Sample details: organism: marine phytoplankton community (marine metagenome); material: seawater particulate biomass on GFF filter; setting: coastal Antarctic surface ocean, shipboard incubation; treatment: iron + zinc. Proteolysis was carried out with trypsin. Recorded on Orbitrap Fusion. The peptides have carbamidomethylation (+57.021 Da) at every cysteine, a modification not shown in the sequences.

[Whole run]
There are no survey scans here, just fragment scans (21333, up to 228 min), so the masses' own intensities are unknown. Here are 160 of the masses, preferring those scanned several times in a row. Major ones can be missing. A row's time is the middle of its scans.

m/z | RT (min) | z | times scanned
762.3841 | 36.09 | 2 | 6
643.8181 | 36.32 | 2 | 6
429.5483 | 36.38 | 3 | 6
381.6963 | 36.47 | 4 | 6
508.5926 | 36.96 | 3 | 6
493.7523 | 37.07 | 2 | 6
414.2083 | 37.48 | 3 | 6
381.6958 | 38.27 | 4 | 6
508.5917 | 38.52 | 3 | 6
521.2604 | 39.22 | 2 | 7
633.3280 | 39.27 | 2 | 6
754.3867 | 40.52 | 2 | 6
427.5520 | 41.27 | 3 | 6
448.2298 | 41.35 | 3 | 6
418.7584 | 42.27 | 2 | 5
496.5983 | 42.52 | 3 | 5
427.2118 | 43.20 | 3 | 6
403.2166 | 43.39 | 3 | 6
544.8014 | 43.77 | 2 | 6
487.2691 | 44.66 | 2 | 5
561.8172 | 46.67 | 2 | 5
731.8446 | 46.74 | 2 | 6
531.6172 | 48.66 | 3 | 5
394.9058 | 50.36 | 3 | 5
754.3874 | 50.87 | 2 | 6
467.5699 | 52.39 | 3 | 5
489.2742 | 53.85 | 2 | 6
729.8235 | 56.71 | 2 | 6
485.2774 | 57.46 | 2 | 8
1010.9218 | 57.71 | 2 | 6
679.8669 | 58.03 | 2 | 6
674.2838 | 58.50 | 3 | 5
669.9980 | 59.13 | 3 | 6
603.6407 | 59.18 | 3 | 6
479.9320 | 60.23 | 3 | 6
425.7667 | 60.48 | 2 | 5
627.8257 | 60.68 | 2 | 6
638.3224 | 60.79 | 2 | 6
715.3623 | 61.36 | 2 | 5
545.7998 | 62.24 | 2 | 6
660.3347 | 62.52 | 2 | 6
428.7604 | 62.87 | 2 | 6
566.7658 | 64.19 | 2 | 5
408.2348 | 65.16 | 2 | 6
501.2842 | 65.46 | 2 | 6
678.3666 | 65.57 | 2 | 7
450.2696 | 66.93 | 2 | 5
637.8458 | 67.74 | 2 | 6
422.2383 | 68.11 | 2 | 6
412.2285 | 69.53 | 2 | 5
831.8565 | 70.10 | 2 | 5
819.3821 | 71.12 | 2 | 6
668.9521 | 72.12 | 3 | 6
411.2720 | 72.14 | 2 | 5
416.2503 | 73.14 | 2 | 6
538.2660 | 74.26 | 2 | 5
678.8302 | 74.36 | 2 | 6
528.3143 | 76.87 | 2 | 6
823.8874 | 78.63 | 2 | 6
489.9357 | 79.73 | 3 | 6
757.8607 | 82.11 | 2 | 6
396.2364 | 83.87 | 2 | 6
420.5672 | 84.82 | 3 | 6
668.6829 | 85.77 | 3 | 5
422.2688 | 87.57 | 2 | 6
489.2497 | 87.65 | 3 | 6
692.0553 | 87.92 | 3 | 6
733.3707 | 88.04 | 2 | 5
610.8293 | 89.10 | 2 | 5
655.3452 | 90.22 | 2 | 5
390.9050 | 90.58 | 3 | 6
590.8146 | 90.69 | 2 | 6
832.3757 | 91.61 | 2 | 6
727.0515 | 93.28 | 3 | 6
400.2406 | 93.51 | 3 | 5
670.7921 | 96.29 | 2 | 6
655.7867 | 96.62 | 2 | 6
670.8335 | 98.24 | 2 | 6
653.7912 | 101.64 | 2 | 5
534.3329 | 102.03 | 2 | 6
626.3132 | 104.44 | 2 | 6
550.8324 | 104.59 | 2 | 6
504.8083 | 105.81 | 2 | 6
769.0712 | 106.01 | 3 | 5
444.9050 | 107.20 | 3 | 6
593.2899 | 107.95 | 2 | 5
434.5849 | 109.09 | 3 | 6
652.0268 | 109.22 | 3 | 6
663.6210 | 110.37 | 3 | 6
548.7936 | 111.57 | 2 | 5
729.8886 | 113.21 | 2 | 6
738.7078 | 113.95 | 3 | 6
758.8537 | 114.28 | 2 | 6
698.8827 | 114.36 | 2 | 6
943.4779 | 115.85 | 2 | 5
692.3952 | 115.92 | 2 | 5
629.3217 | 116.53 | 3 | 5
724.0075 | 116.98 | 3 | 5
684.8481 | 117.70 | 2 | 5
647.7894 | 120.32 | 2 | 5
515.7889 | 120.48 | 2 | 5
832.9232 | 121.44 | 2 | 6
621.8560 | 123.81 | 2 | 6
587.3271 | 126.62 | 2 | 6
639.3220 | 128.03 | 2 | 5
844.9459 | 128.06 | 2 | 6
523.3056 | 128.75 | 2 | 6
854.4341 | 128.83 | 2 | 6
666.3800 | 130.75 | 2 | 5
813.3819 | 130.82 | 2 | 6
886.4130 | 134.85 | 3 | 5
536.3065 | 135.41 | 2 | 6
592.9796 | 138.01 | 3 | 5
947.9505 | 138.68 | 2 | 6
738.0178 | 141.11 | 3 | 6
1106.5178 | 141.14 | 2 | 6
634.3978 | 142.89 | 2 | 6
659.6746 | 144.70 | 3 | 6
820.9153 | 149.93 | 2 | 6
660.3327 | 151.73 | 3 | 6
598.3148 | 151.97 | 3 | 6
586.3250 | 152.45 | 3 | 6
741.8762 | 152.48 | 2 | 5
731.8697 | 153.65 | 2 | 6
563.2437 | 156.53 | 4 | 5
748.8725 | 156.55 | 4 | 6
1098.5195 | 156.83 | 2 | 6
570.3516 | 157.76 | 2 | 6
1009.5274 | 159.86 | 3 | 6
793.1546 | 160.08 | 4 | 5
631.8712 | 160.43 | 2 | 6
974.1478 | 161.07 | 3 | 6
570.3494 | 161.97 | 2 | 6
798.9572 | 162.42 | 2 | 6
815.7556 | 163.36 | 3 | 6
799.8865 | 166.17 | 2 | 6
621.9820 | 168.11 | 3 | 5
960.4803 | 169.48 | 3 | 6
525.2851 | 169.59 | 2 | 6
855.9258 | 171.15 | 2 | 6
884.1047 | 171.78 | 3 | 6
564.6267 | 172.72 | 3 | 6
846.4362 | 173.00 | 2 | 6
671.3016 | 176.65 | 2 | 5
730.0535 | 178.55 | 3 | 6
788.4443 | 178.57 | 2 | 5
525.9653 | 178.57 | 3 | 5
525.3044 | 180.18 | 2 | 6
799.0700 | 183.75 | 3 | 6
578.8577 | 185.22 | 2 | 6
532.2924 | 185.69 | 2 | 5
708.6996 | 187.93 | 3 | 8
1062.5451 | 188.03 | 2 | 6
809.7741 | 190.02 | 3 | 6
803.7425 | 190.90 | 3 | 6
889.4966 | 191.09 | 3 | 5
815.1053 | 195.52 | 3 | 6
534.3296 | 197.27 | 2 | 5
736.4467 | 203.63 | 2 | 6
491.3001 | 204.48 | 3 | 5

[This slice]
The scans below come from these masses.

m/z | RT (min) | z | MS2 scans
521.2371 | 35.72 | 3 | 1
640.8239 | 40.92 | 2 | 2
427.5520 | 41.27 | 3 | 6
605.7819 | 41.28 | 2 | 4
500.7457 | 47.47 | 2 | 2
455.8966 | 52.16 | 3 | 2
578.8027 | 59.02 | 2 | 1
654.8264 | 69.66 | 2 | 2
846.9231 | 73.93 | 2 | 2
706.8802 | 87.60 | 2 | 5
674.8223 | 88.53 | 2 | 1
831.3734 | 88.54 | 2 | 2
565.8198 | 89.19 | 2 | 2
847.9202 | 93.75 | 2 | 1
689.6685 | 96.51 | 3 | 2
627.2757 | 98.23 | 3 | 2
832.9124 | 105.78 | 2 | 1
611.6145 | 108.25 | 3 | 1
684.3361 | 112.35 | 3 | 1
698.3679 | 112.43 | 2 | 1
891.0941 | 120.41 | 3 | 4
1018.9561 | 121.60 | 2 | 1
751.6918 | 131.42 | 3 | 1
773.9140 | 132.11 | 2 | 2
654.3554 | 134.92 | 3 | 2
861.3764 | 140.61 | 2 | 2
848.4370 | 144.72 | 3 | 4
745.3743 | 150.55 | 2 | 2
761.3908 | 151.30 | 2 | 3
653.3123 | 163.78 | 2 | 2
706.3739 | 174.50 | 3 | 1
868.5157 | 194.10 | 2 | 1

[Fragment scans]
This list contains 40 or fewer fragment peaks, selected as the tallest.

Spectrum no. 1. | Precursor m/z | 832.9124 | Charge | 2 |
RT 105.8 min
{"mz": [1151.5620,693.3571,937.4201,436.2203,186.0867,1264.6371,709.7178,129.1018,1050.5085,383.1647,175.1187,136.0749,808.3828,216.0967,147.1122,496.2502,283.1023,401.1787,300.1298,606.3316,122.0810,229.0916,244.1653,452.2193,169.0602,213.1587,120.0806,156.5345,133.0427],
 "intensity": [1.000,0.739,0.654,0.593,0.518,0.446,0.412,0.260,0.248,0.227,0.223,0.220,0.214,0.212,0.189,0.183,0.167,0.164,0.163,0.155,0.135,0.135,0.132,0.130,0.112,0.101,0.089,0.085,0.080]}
Marked peaks: 147.1122 (y1 +K) | 436.2203 (y4 +GMT) | 606.3316 (y6 +GI) | 693.3571 (y7 +S) | 808.3828 (y8 +D) | 937.4201 (y9 +E) | 1050.5085 (y10 +I) | 1151.5620 (y11 +T) | 1264.6371 (y12 +L) | 186.0867 (b2 +AN) | 300.1298 (b3 +N) | 401.1787 (b4 +T) | 129.1018 (y1-H2O) | 169.0602 (b2-NH3) | 283.1023 (b3-NH3) | 383.1647 (b4-H2O) | 496.2502 (b5-H2O) | 216.0967 (internal NT) | 229.0916 (internal NN)
Peptide candidates:
* ANNTLTIEDSGIGMTK - high

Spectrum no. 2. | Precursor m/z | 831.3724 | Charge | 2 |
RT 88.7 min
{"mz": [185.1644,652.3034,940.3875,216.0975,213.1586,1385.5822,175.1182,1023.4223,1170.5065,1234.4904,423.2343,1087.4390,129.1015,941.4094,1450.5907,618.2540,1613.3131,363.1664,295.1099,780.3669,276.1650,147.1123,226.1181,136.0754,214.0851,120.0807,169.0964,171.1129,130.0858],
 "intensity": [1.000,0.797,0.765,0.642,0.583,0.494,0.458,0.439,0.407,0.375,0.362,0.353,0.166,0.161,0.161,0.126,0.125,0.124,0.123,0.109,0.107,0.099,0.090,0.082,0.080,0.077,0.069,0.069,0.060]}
Marked peaks: 175.1182 (y1 +R) | 276.1650 (y2 +T) | 423.2343 (y3 +F) | 652.3034 (y6 +GGD) | 780.3669 (y7 +Q) | 940.3875 (y8 +C) | 1087.4390 (y9 +M(+15.99)) | 1234.4904 (y10 +F) | 213.1586 (b2 +VI) | 1023.4223 (y9-CH4SO) | 1385.5822 (y12-CH4SO) | 185.1644 (a2) | 216.0975 (internal SQ) | 295.1099 (internal FM(+15.99)) | 363.1664 (internal SQF) | 120.0807 (F immonium)
Peptide candidates:
* VISQFM(+15.99)CQGGDFTR - fairly high

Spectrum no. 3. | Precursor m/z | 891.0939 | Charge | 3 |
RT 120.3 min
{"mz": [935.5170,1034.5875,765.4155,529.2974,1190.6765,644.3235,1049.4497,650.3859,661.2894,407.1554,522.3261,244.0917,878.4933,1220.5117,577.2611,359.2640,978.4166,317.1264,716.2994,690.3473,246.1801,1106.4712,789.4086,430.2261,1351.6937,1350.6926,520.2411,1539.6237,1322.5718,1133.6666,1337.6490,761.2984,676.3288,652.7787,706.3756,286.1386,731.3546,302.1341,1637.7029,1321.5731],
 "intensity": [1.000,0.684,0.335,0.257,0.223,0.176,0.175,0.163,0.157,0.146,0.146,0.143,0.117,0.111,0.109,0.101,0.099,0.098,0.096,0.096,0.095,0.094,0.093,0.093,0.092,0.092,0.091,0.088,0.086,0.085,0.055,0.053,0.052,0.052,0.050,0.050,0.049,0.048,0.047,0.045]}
Marked peaks: 246.1801 (y2 +VK) | 359.2640 (y3 +I) | 522.3261 (y4 +Y) | 650.3859 (y5 +Q) | 765.4155 (y6 +D) | 878.4933 (y7 +I) | 935.5170 (y8 +G) | 1034.5875 (y9 +V) | 1133.6666 (y10 +V) | 1190.6765 (y11 +G) | 1350.6926 (y12 +C) | 430.2261 (b4) | 529.2974 (b5 +V) | 644.3235 (b6 +D) | 731.3546 (b7 +S) | 978.4166 (b9 +CS) | 1049.4497 (b10 +A) | 1106.4712 (b11 +G) | 1220.5117 (b12 +N) | 1321.5731 (b13 +T) | 661.2894 (b13^2) | 1637.7029 (b16 +CGV) | 652.7787 (b13-NH3^2) | 761.2984 (b15-NH3^2) | 244.0917 (internal DQ) | 286.1386 (internal AVD) | 302.1341 (internal TEA) | 317.1264 (internal CGV) | 407.1554 (internal DQY) | 520.2411 (internal IDQY) | 1351.6937 (y12 M+1)
Peptide candidates:
* KTEAVDSCSAGNTCGVVGIDQYIVK - high

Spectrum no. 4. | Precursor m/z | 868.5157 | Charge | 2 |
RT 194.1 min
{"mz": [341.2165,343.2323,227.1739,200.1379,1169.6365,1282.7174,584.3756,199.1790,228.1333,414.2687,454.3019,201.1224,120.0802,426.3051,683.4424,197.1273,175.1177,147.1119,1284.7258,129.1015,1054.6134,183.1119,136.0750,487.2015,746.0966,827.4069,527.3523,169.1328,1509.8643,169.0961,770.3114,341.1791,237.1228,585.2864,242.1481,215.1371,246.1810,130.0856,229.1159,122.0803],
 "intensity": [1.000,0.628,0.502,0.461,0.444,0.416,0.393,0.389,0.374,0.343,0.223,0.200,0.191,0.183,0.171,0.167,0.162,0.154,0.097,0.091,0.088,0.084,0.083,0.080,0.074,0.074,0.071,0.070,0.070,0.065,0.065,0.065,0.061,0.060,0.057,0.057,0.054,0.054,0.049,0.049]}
Marked peaks: 147.1119 (y1 +K) | 246.1810 (y2 +V) | 343.2323 (y3 +P) | 414.2687 (y4 +A) | 527.3523 (y5 +L) | 584.3756 (y6 +G) | 683.4424 (y7 +V) | 1054.6134 (y10 +EEL) | 1169.6365 (y11 +D) | 1282.7174 (y12 +L) | 227.1739 (b2 +LL) | 341.2165 (b3 +N) | 454.3019 (b4 +L) | 129.1015 (y1-H2O) | 130.0856 (y1-NH3) | 199.1790 (a2) | 426.3051 (a4) | 169.0961 (internal AP) | 169.1328 (internal PV-CO) | 197.1273 (internal PV) | 200.1379 (internal LN-CO) | 201.1224 (internal LD-CO) | 228.1333 (internal LN) | 229.1159 (internal LD) | 242.1481 (internal GLA) | 487.2015 (internal LDEE)
Peptide candidates:
* LLNLLDEELVGLAPVK - high

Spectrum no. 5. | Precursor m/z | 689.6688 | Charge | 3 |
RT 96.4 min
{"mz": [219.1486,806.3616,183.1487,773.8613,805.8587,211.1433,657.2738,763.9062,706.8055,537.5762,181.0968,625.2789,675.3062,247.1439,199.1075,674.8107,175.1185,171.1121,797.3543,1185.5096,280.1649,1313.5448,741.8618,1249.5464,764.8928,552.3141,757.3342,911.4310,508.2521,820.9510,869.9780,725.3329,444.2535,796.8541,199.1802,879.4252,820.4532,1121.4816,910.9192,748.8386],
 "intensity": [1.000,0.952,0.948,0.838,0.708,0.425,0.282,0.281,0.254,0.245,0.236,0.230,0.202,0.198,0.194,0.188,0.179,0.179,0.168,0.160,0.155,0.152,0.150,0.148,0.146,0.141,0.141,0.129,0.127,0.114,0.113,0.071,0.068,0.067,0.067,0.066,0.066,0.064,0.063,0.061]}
Marked peaks: 175.1185 (y1 +R) | 508.2521 (y4 +VM(+15.99)S) | 1313.5448 (y12) | 657.2738 (y12^2) | 706.8055 (y13^2 +V) | 757.3342 (y14^2 +T) | 805.8587 (y15^2 +P) | 910.9192 (y17^2 +PL) | 247.1439 (b2 +FV) | 444.2535 (y4-CH4SO) | 1121.4816 (y10-CH4SO) | 1249.5464 (y12-CH4SO) | 625.2789 (y12-CH4SO^2) | 674.8107 (y13-CH4SO^2) | 725.3329 (y14-CH4SO^2) | 773.8613 (y15-CH4SO^2) | 796.8541 (y15-H2O^2) | 797.3543 (y15-NH3^2) | 219.1486 (a2) | 675.3062 (y13-CH4SO^2 M+1) | 806.3616 (y15^2 M+1)
Peptide candidates:
* FVPLPTVGAGDDKM(+15.99)DVM(+15.99)SR - fairly high

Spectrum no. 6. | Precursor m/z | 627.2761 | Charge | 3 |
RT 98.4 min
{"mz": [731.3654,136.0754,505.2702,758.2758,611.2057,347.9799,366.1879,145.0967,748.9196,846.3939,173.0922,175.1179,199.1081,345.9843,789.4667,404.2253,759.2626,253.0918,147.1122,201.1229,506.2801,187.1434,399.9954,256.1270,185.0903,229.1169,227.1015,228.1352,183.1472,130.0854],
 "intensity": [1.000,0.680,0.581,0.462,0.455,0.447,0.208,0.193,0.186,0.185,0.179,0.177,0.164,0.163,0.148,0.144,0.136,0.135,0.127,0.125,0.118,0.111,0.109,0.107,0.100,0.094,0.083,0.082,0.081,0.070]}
Marked peaks: 175.1179 (y1 +R) | 404.2253 (y4 +GAT) | 505.2702 (y5 +T) | 731.3654 (y7 +PE) | 366.1879 (y7^2) | 846.3939 (y8 +D) | 253.0918 (b2 +DH) | 611.2057 (b5 +NDE) | 758.2758 (b6 +F) | 145.0967 (internal AT-CO) | 173.0922 (internal AT) | 199.1081 (internal PE-CO) | 201.1229 (internal ID-CO) | 227.1015 (internal PE) | 229.1169 (internal ID) | 136.0754 (Y immonium)
Peptide candidates:
* DHNDEFYIDPETGATR - high

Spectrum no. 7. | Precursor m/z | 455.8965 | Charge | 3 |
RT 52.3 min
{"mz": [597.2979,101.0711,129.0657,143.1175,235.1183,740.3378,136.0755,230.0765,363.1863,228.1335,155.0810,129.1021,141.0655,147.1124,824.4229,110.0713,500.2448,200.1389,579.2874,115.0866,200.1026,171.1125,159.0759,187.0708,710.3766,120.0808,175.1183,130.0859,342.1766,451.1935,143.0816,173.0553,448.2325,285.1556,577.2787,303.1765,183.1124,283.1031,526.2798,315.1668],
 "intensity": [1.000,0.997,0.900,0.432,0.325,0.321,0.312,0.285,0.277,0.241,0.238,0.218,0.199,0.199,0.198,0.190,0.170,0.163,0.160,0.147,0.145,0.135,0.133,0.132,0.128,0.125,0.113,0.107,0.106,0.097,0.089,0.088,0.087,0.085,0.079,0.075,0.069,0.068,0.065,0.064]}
Marked peaks: 147.1124 (y1 +K) | 363.1863 (y3 +SE) | 500.2448 (y4 +H) | 597.2979 (y5 +P) | 710.3766 (y6 +I) | 824.4229 (y7 +N) | 526.2798 (y10^2 +GGL) | 129.0657 (b2 +GA) | 200.1026 (b3 +A) | 129.1021 (y1-H2O) | 130.0859 (y1-NH3) | 579.2874 (y5-H2O) | 101.0711 (a2) | 115.0866 (internal AA-CO) | 143.0816 (internal AA) | 143.1175 (internal GL-CO) | 159.0759 (internal AD-CO) | 171.1125 (internal GL) | 173.0553 (internal DG) | 187.0708 (internal AD) | 200.1389 (internal LN-CO) | 228.1335 (internal LN) | 230.0765 (internal DGG) | 235.1183 (internal PH) | 285.1556 (internal GLN) | 342.1766 (internal GGLN) | 451.1935 (internal PHSE) | 110.0713 (H immonium)
Peptide candidates:
* GAADGGLNIPHSEK - high

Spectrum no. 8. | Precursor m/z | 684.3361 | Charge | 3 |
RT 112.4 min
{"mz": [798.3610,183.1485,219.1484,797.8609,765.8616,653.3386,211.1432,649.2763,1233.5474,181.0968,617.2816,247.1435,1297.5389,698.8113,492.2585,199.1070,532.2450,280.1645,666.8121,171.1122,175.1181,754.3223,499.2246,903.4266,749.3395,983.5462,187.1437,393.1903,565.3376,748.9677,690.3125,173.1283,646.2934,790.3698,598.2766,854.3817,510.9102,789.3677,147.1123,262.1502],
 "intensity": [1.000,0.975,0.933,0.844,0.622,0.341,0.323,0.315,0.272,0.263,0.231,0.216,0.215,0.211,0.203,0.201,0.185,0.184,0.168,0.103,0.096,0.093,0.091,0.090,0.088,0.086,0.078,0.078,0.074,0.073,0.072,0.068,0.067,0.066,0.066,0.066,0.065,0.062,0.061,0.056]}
Against scan 5, this peptide measures about 16.00 Da lighter. Recurring here: that scan's b2 and y1. Shifted by that mass, divided by the ion's charge: scan 5's y4 to 492.2585, y12 to 1297.5389, y12^2 to 649.2763, y13^2 to 698.8113, y14^2 to 749.3395.
Marked peaks: 175.1181 (y1 +R) | 262.1502 (y2 +S) | 393.1903 (y3 +M) | 492.2585 (y4 +V) | 754.3223 (y6 +M(+15.99)D) | 499.2246 (y8^2 +DK) | 1297.5389 (y12) | 649.2763 (y12^2) | 698.8113 (y13^2 +V) | 749.3395 (y14^2 +T) | 797.8609 (y15^2 +P) | 247.1435 (b2 +FV) | 1233.5474 (y12-CH4SO) | 617.2816 (y12-CH4SO^2) | 666.8121 (y13-CH4SO^2) | 765.8616 (y15-CH4SO^2) | 219.1484 (a2) | 798.3610 (y15^2 M+1)
Peptide candidates:
* FVPLPTVGAGDDKM(+15.99)DVMSR - high

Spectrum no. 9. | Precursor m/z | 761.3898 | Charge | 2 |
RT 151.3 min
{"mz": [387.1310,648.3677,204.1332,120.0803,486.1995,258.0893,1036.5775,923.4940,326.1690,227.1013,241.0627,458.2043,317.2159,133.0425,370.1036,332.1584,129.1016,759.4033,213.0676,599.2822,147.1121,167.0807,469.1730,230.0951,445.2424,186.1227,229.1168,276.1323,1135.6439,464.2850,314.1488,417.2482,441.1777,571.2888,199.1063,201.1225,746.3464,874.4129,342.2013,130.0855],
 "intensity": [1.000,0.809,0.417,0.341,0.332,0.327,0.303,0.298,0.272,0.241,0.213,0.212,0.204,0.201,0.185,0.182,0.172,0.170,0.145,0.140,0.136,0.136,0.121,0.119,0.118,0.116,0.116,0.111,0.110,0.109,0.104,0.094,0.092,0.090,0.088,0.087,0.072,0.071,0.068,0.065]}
Marked peaks: 147.1121 (y1 +K) | 204.1332 (y2 +G) | 317.2159 (y3 +I) | 464.2850 (y4 +F) | 648.3677 (y6 +PS) | 923.4940 (y8 +FQ) | 1036.5775 (y9 +L) | 1135.6439 (y10 +V) | 258.0893 (b2 +CP) | 387.1310 (b3 +E) | 486.1995 (b4 +V) | 599.2822 (b5 +L) | 746.3464 (b6 +F) | 874.4129 (b7 +Q) | 129.1016 (y1-H2O) | 130.0855 (y1-NH3) | 186.1227 (y2-H2O) | 759.4033 (y7-NH3) | 133.0425 (a1) | 230.0951 (a2) | 458.2043 (a4) | 571.2888 (a5) | 199.1063 (internal PE-CO) | 201.1225 (internal EV-CO) | 227.1013 (internal PE) | 229.1168 (internal EV) | 276.1323 (internal FQ) | 314.1488 (internal PSF-H2O) | 326.1690 (internal PEV) | 332.1584 (internal PSF) | 342.2013 (internal EVL) | 445.2424 (internal PSFI) | 120.0803 (F immonium)
Peptide candidates:
* CPEVLFQPSFIGK - high

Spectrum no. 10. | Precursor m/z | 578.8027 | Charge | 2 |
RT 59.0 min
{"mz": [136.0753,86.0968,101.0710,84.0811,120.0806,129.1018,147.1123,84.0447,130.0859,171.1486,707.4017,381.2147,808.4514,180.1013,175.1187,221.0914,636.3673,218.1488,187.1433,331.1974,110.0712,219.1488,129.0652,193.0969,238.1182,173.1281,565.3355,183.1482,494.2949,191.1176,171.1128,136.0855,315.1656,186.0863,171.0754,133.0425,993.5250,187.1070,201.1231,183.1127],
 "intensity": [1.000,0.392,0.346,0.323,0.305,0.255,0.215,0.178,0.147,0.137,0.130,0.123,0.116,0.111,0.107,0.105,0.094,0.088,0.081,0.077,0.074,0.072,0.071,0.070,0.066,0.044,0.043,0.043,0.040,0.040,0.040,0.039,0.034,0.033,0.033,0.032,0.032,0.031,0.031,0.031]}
Marked peaks: 147.1123 (y1 +K) | 218.1488 (y2 +A) | 381.2147 (y3 +Y) | 494.2949 (y4 +L) | 565.3355 (y5 +A) | 636.3673 (y6 +A) | 707.4017 (y7 +A) | 808.4514 (y8 +T) | 993.5250 (y10 +GQ) | 221.0914 (b2 +YG) | 129.1018 (y1-H2O) | 130.0859 (y1-NH3) | 201.1231 (y2-NH3) | 193.0969 (a2) | 186.0863 (internal GQ) | 315.1656 (internal TAAA) | 84.0447 (Q-NH3 immonium) | 84.0811 (K-NH3 immonium) | 86.0968 (L/I immonium) | 101.0710 (Q immonium) | 136.0753 (Y immonium)
Peptide candidates:
* YGQTAAALYAK - high

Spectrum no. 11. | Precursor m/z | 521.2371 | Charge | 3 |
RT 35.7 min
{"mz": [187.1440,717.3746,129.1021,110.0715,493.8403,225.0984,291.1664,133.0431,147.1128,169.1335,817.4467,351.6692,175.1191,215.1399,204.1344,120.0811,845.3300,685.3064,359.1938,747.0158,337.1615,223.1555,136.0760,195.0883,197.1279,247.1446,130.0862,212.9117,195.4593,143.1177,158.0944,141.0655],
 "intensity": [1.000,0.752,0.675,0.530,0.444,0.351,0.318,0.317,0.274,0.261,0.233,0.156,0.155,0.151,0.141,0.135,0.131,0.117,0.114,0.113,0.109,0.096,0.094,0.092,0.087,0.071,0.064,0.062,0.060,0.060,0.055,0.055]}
Marked peaks: 147.1128 (y1 +K) | 204.1344 (y2 +G) | 291.1664 (y3 +S) | 717.3746 (y7) | 359.1938 (y7^2) | 337.1615 (b3 +AQH) | 685.3064 (b7) | 845.3300 (b8 +C) | 129.1021 (y1-H2O) | 130.0862 (y1-NH3) | 110.0715 (H immonium) | 120.0811 (F immonium) | 133.0431 (C(cam) immonium)
Peptide candidates:
* AQHGFSGCPVTESGK - fairly high

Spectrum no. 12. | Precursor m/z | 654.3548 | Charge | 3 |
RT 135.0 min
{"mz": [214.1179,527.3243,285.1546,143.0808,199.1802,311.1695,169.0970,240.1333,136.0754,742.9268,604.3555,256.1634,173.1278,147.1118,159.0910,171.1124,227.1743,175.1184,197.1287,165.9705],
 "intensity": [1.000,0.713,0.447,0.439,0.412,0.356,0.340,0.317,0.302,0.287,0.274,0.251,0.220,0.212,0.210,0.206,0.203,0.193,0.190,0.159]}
Marked peaks: -
Peptide candidates: unknown

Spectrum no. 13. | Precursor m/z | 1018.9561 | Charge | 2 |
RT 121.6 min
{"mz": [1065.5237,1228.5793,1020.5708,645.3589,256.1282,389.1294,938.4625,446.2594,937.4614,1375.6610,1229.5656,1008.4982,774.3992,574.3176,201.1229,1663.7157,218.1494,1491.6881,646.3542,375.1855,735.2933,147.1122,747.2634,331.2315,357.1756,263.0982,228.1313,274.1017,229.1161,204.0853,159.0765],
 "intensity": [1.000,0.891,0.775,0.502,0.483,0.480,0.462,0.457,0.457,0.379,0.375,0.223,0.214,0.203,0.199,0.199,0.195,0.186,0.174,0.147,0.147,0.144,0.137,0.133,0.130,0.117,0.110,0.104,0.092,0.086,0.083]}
Marked peaks: 147.1122 (y1 +K) | 218.1494 (y2 +A) | 331.2315 (y3 +I) | 446.2594 (y4 +D) | 574.3176 (y5 +Q) | 645.3589 (y6 +A) | 774.3992 (y7 +E) | 937.4614 (y8 +Y) | 1008.4982 (y9 +A) | 1065.5237 (y10 +G) | 1228.5793 (y11 +Y) | 1375.6610 (y12 +F) | 375.1855 (b4) | 201.1229 (y2-NH3) | 256.1282 (b3-H2O) | 357.1756 (b4-H2O) | 159.0765 (internal TG) | 229.1161 (internal DI) | 274.1017 (internal TGD) | 389.1294 (internal TGDD) | 938.4625 (y8 M+1)
Peptide candidates:
* SSVTGDDFYGAYEAQDIAK - high

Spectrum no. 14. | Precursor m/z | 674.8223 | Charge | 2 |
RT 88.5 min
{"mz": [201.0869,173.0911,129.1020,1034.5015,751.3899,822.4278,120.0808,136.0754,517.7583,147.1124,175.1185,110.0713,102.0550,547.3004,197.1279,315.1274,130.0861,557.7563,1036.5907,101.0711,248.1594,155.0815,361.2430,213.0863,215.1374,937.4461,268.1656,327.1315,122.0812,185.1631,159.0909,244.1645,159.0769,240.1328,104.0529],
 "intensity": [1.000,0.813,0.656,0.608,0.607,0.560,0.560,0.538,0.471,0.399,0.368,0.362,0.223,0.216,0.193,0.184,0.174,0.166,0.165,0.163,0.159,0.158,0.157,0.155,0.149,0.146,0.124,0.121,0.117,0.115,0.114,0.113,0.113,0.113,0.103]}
Marked peaks: 147.1124 (y1 +K) | 248.1594 (y2 +T) | 361.2430 (y3 +L) | 547.3004 (y5 +GE) | 751.3899 (y7 +GF) | 822.4278 (y8 +A) | 937.4461 (y9 +D) | 1034.5015 (y10 +P) | 517.7583 (y10^2) | 201.0869 (b2 +AE) | 315.1274 (b3 +N) | 129.1020 (y1-H2O) | 130.0861 (y1-NH3) | 173.0911 (a2) | 197.1279 (internal LT-H2O) | 213.0863 (internal PD) | 215.1374 (internal LT) | 102.0550 (E immonium) | 120.0808 (F immonium)
Peptide candidates:
* AENPDAGFGELTK - high

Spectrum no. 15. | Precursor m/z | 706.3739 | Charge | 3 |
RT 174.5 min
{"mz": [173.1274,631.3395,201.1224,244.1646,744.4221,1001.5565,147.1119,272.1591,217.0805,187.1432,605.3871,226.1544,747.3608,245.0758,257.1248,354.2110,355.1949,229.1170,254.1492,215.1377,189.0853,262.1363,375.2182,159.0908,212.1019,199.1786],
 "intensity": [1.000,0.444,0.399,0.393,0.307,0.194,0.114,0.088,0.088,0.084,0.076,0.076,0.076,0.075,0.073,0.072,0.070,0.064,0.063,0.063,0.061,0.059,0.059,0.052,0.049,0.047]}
Marked peaks: 147.1119 (y1 +K) | 262.1363 (y2 +D) | 375.2182 (y3 +I) | 631.3395 (y6 +ANA) | 744.4221 (y7 +I) | 1001.5565 (y10 +GSL) | 272.1591 (b3 +VAT) | 254.1492 (b3-H2O) | 244.1646 (a3) | 173.1274 (internal IS-CO) | 187.1432 (internal TI-CO) | 189.0853 (internal TS) | 201.1224 (internal IS) | 215.1377 (internal TI) | 217.0805 (internal DT) | 229.1170 (internal ID) | 257.1248 (internal ANA)
Peptide candidates:
* VATISAGNDTSVGSLIANAIDK - fairly high

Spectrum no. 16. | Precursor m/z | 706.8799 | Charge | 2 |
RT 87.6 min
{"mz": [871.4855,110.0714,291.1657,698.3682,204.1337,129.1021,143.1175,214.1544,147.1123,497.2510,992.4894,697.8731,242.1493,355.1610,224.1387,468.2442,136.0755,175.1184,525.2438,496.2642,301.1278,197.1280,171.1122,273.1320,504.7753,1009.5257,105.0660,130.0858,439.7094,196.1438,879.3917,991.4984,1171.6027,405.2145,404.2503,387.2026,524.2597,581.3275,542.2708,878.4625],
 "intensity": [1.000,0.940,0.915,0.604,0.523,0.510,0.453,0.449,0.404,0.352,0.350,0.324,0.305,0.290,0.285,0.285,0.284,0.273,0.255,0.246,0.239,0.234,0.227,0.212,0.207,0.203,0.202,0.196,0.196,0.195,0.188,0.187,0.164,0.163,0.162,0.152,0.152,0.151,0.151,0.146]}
Marked peaks: 147.1123 (y1 +K) | 204.1337 (y2 +G) | 291.1657 (y3 +S) | 404.2503 (y4 +I) | 871.4855 (y8) | 504.7753 (y9^2 +H) | 1171.6027 (y10 +Y) | 242.1493 (b2 +QL) | 405.2145 (b3 +Y) | 542.2708 (b4 +H) | 129.1021 (y1-H2O) | 130.0858 (y1-NH3) | 496.2642 (y9-NH3^2) | 224.1387 (b2-H2O) | 387.2026 (b3-H2O) | 524.2597 (b4-H2O) | 525.2438 (b4-NH3) | 879.3917 (b7-NH3) | 439.7094 (b7-H2O^2) | 991.4984 (b8-H2O) | 992.4894 (b8-NH3) | 214.1544 (a2) | 697.8731 (p-H2O^2) | 698.3682 (p-NH3^2) | 273.1320 (internal YH-CO) | 301.1278 (internal YH) | 355.1610 (internal PEQ) | 468.2442 (internal PEQL) | 581.3275 (internal PEQLI) | 110.0714 (H immonium) | 136.0755 (Y immonium)
Peptide candidates:
* QLYHPEQLISGK - low
* QLYHPEQIISGK - low
These differ only by I and L, which have the same mass.

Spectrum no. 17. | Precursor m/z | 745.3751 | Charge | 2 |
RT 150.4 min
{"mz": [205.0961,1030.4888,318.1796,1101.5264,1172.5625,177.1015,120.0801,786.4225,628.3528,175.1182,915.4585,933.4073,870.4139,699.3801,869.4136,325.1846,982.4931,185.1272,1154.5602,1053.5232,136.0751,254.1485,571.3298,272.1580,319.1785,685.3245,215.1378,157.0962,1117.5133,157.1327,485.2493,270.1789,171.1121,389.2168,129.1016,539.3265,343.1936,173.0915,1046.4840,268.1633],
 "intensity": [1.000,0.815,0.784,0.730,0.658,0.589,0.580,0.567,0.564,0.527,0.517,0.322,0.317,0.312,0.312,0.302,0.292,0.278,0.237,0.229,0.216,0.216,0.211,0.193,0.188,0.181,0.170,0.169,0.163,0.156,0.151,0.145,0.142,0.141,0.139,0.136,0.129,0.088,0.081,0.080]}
Marked peaks: 175.1182 (y1 +R) | 571.3298 (y4 +PWL) | 628.3528 (y5 +G) | 786.4225 (y7 +SA) | 915.4585 (y8 +E) | 1030.4888 (y9 +D) | 1101.5264 (y10 +A) | 1172.5625 (y11 +A) | 205.0961 (b2 +GF) | 318.1796 (b3 +L) | 389.2168 (b4 +A) | 1154.5602 (y11-H2O) | 177.1015 (a2) | 157.1327 (internal LA-CO) | 185.1272 (internal LA) | 120.0801 (F immonium)
Peptide candidates:
* GFLAADESAGPWLR - high

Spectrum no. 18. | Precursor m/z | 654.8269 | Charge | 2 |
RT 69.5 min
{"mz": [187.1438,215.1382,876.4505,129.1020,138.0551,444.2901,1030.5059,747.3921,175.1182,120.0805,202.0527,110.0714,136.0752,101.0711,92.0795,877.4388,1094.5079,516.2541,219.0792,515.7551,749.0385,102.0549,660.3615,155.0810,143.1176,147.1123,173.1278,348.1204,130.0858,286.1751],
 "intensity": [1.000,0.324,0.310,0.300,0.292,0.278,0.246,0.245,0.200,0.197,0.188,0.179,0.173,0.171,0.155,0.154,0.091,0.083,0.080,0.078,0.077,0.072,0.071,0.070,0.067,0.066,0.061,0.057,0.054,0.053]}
Marked peaks: 175.1182 (y1 +R) | 444.2901 (y4 +GLV) | 660.3615 (y6 +TD) | 747.3921 (y7 +S) | 1094.5079 (y10 +AM(+15.99)E) | 215.1382 (b2 +TI) | 286.1751 (b3 +A) | 1030.5059 (y10-CH4SO) | 187.1438 (a2) | 219.0792 (internal AM(+15.99)) | 348.1204 (internal AM(+15.99)E) | 102.0549 (E immonium)
Peptide candidates:
* TIAM(+15.99)ESTDGLVR - high

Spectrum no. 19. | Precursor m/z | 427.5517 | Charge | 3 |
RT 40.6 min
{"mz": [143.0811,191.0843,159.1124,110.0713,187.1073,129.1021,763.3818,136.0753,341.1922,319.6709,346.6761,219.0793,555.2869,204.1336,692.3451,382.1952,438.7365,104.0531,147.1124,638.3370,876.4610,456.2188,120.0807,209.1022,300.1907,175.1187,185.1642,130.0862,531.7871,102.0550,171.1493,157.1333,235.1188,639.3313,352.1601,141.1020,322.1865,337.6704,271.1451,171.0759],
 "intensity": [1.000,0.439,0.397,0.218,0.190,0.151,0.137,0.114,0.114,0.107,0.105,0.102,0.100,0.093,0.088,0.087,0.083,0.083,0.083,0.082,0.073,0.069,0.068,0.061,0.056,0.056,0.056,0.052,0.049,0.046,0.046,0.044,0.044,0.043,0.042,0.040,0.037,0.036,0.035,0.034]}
Marked peaks: 147.1124 (y1 +K) | 204.1336 (y2 +G) | 341.1922 (y3 +H) | 456.2188 (y4 +D) | 555.2869 (y5 +V) | 692.3451 (y6 +H) | 346.6761 (y6^2) | 763.3818 (y7 +A) | 382.1952 (y7^2) | 876.4610 (y8 +I) | 438.7365 (y8^2) | 531.7871 (y10^2 +SV) | 219.0793 (b2 +SM) | 129.1021 (y1-H2O) | 130.0862 (y1-NH3) | 187.1073 (y2-NH3) | 337.6704 (y6-H2O^2) | 191.0843 (a2) | 209.1022 (internal AH) | 300.1907 (internal SVI) | 322.1865 (internal IAH) | 352.1601 (internal HVD) | 104.0531 (M immonium) | 110.0713 (H immonium)
Peptide candidates:
* SMSVIAHVDHGK - high

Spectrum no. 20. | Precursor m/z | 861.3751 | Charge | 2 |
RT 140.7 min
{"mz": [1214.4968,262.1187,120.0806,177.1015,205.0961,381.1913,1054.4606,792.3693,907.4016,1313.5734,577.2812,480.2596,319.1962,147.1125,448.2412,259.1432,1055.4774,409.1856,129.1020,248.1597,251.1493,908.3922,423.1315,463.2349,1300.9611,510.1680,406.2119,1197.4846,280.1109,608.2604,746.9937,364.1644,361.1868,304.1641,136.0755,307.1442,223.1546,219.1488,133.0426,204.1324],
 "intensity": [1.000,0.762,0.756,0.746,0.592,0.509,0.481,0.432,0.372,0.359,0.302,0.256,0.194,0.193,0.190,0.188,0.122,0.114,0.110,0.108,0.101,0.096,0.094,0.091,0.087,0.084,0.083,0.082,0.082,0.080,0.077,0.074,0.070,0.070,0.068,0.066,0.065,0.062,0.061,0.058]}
Marked peaks: 147.1125 (y1 +K) | 248.1597 (y2 +T) | 319.1962 (y3 +A) | 448.2412 (y4 +E) | 577.2812 (y5 +E) | 792.3693 (y7 +SQ) | 907.4016 (y8 +D) | 1054.4606 (y9 +F) | 1214.4968 (y10 +C) | 1313.5734 (y11 +V) | 205.0961 (b2 +GF) | 262.1187 (b3 +G) | 409.1856 (b4 +F) | 129.1020 (y1-H2O) | 1197.4846 (y10-NH3) | 177.1015 (a2) | 381.1913 (a4) | 304.1641 (internal GFV) | 423.1315 (internal CFD) | 120.0806 (F immonium) | 133.0426 (C(cam) immonium)
Peptide candidates:
* GFGFVCFDSQEEATK - high

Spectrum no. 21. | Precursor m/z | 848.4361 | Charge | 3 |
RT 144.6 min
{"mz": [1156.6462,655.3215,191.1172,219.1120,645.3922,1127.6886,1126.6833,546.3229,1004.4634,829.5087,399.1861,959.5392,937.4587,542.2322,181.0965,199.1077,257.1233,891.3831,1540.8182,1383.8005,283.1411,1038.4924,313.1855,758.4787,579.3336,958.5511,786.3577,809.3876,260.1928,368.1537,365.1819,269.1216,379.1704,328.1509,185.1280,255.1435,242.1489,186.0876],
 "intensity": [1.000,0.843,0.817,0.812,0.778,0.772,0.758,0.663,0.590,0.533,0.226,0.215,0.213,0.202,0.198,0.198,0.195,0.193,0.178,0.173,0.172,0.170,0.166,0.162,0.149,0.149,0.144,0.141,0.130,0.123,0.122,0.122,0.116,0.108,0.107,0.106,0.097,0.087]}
Marked peaks: -
Peptide candidates: unassigned

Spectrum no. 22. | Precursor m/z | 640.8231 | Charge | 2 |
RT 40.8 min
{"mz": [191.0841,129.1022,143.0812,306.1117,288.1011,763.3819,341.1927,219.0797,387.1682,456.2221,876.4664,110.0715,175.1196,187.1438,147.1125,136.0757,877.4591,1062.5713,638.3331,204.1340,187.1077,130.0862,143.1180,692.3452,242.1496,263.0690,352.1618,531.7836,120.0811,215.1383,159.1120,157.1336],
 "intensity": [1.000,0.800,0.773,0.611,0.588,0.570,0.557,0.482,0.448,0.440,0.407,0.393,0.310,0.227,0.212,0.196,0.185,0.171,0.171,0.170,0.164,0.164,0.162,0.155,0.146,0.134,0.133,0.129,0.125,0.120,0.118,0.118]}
Same neutral mass as scan 19, at another charge and at about the same time. Recurring here: scan 19's y1, y2, y3, y4, y6, y7, y8 and y10^2.
Marked peaks: 147.1125 (y1 +K) | 204.1340 (y2 +G) | 341.1927 (y3 +H) | 456.2221 (y4 +D) | 692.3452 (y6 +HV) | 763.3819 (y7 +A) | 876.4664 (y8 +I) | 1062.5713 (y10 +SV) | 531.7836 (y10^2) | 219.0797 (b2 +SM) | 306.1117 (b3 +S) | 129.1022 (y1-H2O) | 130.0862 (y1-NH3) | 187.1077 (y2-NH3) | 288.1011 (b3-H2O) | 387.1682 (b4-H2O) | 191.0841 (a2) | 352.1618 (internal HVD) | 110.0715 (H immonium)
Peptide candidates:
* SMSVIAHVDHGK - high

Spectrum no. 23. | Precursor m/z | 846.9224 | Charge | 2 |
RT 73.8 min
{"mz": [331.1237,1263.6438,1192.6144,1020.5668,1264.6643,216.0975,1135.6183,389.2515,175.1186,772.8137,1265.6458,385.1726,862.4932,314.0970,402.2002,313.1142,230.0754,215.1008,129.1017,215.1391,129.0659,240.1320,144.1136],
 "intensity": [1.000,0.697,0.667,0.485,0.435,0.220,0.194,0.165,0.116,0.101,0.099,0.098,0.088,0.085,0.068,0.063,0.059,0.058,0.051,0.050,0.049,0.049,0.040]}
Marked peaks: 175.1186 (y1 +R) | 389.2515 (y3 +LT) | 862.4932 (y8) | 1020.5668 (y10 +GT) | 1192.6144 (y12 +GD) | 1263.6438 (y13 +A) | 216.0975 (b2 +TN) | 331.1237 (b3 +D) | 313.1142 (b3-H2O) | 314.0970 (b3-NH3) | 129.0659 (internal AG) | 215.1008 (internal DV) | 215.1391 (internal LT) | 230.0754 (internal ND)
Peptide candidates:
* TNDVAGDGTTTATVLTR - high

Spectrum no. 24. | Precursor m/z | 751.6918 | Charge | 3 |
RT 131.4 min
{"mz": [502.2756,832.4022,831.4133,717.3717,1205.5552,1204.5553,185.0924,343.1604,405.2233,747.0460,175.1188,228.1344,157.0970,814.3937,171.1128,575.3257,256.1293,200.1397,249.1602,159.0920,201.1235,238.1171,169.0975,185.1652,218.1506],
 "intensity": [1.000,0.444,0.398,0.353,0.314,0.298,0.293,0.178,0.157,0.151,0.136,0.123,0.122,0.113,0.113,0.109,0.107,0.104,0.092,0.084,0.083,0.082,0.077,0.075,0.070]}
Marked peaks: -
Peptide candidates: unknown

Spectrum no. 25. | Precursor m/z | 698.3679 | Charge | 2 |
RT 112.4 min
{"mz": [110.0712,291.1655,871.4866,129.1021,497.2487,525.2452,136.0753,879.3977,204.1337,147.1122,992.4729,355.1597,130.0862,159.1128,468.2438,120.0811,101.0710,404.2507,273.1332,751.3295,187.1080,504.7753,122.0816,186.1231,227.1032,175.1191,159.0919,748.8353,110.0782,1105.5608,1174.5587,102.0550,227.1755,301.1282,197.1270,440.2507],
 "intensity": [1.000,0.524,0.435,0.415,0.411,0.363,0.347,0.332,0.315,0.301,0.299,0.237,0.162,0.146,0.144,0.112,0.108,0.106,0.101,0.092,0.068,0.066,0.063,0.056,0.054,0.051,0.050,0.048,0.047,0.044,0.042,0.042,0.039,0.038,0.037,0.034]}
Marked peaks: 147.1122 (y1 +K) | 204.1337 (y2 +G) | 291.1655 (y3 +S) | 404.2507 (y4 +I) | 871.4866 (y8) | 504.7753 (y9^2 +H) | 525.2452 (b4) | 879.3977 (b7 +PEQ) | 992.4729 (b8 +L) | 1105.5608 (b9 +I) | 129.1021 (y1-H2O) | 130.0862 (y1-NH3) | 186.1231 (y2-H2O) | 187.1080 (y2-NH3) | 197.1270 (a2) | 497.2487 (a4) | 227.1032 (internal PE) | 227.1755 (internal LI) | 273.1332 (internal YH-CO) | 301.1282 (internal YH) | 355.1597 (internal PEQ) | 468.2438 (internal PEQL) | 101.0710 (Q immonium) | 102.0550 (E immonium) | 110.0712 (H immonium) | 136.0753 (Y immonium)
Peptide candidates:
* (-17.03)-QLYHPEQLISGK - low
* (-17.03)-QLYHPEQIISGK - low
These differ only by I and L, which have the same mass.

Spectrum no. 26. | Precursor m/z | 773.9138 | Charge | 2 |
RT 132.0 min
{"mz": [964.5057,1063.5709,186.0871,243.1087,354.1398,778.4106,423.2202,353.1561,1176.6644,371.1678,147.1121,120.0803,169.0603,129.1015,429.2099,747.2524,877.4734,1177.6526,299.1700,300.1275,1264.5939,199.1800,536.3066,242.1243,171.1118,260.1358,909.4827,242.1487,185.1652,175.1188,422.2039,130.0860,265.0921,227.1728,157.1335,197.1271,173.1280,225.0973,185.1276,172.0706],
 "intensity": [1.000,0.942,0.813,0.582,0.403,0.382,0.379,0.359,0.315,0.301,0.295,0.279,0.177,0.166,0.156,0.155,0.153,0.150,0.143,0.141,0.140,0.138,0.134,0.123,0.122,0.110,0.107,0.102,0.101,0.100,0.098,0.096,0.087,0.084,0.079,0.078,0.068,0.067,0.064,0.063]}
Marked peaks: 147.1121 (y1 +K) | 423.2202 (y3 +FE) | 536.3066 (y4 +I) | 778.4106 (y6 +NQ) | 877.4734 (y7 +V) | 964.5057 (y8 +S) | 1063.5709 (y9 +V) | 1176.6644 (y10 +I) | 186.0871 (b2 +AN) | 243.1087 (b3 +G) | 371.1678 (b4 +Q) | 129.1015 (y1-H2O) | 130.0860 (y1-NH3) | 169.0603 (b2-NH3) | 225.0973 (b3-H2O) | 353.1561 (b4-H2O) | 354.1398 (b4-NH3) | 172.0706 (internal NG) | 242.1487 (internal QI) | 299.1700 (internal GQI) | 300.1275 (internal NGQ) | 429.2099 (internal SVNQ) | 120.0803 (F immonium)
Peptide candidates:
* ANGQIVSVNQIFEK - high

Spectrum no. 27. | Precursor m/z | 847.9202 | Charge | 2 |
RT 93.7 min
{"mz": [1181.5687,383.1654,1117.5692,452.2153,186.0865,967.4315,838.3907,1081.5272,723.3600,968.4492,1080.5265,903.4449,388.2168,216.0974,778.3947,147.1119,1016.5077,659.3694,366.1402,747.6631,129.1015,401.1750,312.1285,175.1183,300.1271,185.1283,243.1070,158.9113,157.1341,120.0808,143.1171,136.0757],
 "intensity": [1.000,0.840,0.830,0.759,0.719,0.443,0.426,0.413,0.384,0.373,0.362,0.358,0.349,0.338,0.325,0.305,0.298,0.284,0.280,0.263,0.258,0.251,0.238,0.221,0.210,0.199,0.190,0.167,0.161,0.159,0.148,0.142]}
Marked peaks: -
Peptide candidates: unidentified

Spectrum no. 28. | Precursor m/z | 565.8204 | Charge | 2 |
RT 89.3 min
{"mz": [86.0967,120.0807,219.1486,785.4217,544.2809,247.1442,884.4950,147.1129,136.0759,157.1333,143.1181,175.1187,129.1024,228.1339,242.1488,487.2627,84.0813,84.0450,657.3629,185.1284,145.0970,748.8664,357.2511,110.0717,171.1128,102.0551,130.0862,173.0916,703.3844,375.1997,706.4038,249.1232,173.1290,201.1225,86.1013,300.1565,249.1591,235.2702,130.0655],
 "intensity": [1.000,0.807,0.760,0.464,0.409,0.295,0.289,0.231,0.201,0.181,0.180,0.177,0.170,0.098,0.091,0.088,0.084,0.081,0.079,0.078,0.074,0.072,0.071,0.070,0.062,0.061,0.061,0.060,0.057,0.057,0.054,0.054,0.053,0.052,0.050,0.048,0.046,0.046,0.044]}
Marked peaks: 175.1187 (y1 +R) | 487.2627 (y4 +PTN) | 544.2809 (y5 +G) | 657.3629 (y6 +I) | 785.4217 (y8 +GA) | 884.4950 (y9 +V) | 247.1442 (b2 +FV) | 219.1486 (a2) | 143.1181 (internal IG-CO) | 157.1333 (internal AI-CO) | 171.1128 (internal IG) | 185.1284 (internal AI) | 228.1339 (internal VGA) | 242.1488 (internal GAI) | 86.0967 (L/I immonium) | 120.0807 (F immonium)
Peptide candidates:
* FVVGAIGPTNR - fairly high

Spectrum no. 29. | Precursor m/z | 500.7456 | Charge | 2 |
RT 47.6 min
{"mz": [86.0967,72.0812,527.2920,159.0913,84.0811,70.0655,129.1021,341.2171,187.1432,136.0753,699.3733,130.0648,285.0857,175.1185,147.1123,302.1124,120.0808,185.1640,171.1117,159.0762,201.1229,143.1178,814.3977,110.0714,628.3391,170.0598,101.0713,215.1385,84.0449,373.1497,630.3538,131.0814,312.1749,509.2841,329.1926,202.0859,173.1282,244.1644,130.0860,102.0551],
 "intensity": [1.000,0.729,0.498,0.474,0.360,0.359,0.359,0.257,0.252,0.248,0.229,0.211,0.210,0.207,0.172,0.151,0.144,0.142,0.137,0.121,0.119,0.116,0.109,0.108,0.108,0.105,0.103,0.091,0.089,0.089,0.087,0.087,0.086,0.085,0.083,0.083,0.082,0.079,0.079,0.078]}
Marked peaks: 175.1185 (y1 +R) | 329.1926 (y3 +PG) | 527.2920 (y5 +PT) | 628.3391 (y6 +T) | 699.3733 (y7 +A) | 814.3977 (y8 +D) | 302.1124 (b2 +WD) | 373.1497 (b3 +A) | 509.2841 (y5-H2O) | 70.0655 (P immonium) | 159.0913 (W immonium)
Peptide candidates:
* WDATPTPGR - high

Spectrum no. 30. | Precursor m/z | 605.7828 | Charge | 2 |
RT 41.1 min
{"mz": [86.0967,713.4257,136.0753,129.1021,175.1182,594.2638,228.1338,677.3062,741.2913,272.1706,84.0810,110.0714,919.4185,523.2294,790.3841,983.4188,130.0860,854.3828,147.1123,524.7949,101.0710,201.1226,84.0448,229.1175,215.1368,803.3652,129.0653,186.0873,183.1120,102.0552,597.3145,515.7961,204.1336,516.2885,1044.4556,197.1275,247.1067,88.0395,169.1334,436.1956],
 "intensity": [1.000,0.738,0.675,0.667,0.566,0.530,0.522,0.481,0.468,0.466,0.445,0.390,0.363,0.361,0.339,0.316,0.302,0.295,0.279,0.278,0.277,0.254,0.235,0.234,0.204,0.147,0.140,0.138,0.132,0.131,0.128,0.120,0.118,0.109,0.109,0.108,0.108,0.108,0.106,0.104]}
Marked peaks: 175.1182 (y1 +R) | 436.1956 (y3 +TC) | 523.2294 (y4 +S) | 594.2638 (y5 +A) | 854.3828 (y7 +IM(+15.99)) | 983.4188 (y8 +E) | 129.0653 (b2 +GA) | 228.1338 (b3 +V) | 790.3841 (y7-CH4SO) | 101.0710 (a2) | 84.0448 (E-H2O immonium) | 86.0967 (L/I immonium) | 102.0552 (E immonium)
Peptide candidates:
* GAVEIM(+15.99)ASTCR - high

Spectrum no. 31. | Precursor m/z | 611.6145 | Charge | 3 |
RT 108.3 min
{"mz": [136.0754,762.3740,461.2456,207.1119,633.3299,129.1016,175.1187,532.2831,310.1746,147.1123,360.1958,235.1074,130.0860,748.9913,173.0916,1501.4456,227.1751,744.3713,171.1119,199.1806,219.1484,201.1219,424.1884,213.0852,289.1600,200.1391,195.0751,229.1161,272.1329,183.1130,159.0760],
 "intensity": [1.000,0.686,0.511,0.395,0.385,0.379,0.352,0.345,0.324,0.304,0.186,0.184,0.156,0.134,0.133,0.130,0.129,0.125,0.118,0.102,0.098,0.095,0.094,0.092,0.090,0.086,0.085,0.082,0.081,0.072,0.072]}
Marked peaks: 175.1187 (y1 +R) | 289.1600 (y2 +N) | 360.1958 (y3 +A) | 461.2456 (y4 +T) | 532.2831 (y5 +A) | 633.3299 (y6 +T) | 762.3740 (y7 +E) | 235.1074 (b2 +YA) | 272.1329 (y2-NH3) | 207.1119 (a2) | 159.0760 (internal AS) | 173.0916 (internal TA) | 201.1219 (internal VE-CO) | 229.1161 (internal VE) | 136.0754 (Y immonium)
Peptide candidates:
* YASTDTADFVETATANR - high

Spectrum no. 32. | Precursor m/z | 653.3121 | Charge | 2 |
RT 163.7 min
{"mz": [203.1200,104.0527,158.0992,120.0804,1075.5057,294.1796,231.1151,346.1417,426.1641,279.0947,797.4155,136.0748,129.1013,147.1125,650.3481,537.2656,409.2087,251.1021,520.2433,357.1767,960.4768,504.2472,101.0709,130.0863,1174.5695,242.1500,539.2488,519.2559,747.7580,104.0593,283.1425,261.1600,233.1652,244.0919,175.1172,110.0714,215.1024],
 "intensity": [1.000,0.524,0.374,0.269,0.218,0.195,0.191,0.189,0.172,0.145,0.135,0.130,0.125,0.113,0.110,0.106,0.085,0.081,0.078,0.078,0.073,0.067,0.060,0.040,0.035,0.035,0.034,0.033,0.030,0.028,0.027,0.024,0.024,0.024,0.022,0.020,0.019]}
Marked peaks: 147.1125 (y1 +K) | 294.1796 (y2 +F) | 409.2087 (y3 +D) | 537.2656 (y4 +Q) | 650.3481 (y5 +L) | 797.4155 (y6 +F) | 960.4768 (y7 +Y) | 1075.5057 (y8 +D) | 1174.5695 (y9 +V) | 231.1151 (b2 +MV) | 346.1417 (b3 +D) | 129.1013 (y1-H2O) | 130.0863 (y1-NH3) | 519.2559 (y4-H2O) | 520.2433 (y4-NH3) | 203.1200 (a2) | 215.1024 (internal VD) | 233.1652 (internal FL-CO) | 242.1500 (internal LQ) | 244.0919 (internal QD) | 251.1021 (internal DY-CO) | 261.1600 (internal FL) | 279.0947 (internal DY) | 357.1767 (internal LQD) | 426.1641 (internal DYF) | 539.2488 (internal DYFL) | 101.0709 (Q immonium) | 104.0527 (M immonium) | 120.0804 (F immonium) | 136.0748 (Y immonium)
Peptide candidates:
* MVDYFLQDFK - high

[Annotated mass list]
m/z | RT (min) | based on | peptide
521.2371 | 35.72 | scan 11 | AQHGFSGCPVTESGK
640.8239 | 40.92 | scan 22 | SMSVIAHVDHGK
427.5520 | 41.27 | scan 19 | SMSVIAHVDHGK
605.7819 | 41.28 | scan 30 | GAVEIM(+15.99)ASTCR
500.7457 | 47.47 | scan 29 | WDATPTPGR
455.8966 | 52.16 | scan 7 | GAADGGLNIPHSEK
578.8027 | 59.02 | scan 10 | YGQTAAALYAK
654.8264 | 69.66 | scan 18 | TIAM(+15.99)ESTDGLVR
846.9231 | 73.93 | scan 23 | TNDVAGDGTTTATVLTR
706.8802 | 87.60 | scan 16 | QLYHPEQLISGK (I or L uncertain)
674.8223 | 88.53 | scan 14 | AENPDAGFGELTK
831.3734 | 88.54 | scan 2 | VISQFM(+15.99)CQGGDFTR
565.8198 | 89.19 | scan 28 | FVVGAIGPTNR
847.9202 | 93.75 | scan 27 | unassigned
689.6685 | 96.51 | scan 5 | FVPLPTVGAGDDKM(+15.99)DVM(+15.99)SR
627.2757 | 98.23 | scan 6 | DHNDEFYIDPETGATR
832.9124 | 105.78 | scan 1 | ANNTLTIEDSGIGMTK
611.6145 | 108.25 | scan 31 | YASTDTADFVETATANR
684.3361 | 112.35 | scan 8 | FVPLPTVGAGDDKM(+15.99)DVMSR
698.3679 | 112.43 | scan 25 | (-17.03)-QLYHPEQLISGK (I or L uncertain)
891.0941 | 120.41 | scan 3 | KTEAVDSCSAGNTCGVVGIDQYIVK
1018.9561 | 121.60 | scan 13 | SSVTGDDFYGAYEAQDIAK
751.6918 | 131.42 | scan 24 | unassigned
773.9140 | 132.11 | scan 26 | ANGQIVSVNQIFEK
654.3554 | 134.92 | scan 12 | unassigned
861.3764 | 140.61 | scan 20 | GFGFVCFDSQEEATK
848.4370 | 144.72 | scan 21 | unassigned
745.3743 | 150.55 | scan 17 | GFLAADESAGPWLR
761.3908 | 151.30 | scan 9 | CPEVLFQPSFIGK
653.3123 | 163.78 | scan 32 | MVDYFLQDFK
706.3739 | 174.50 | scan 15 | VATISAGNDTSVGSLIANAIDK
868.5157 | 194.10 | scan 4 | LLNLLDEELVGLAPVK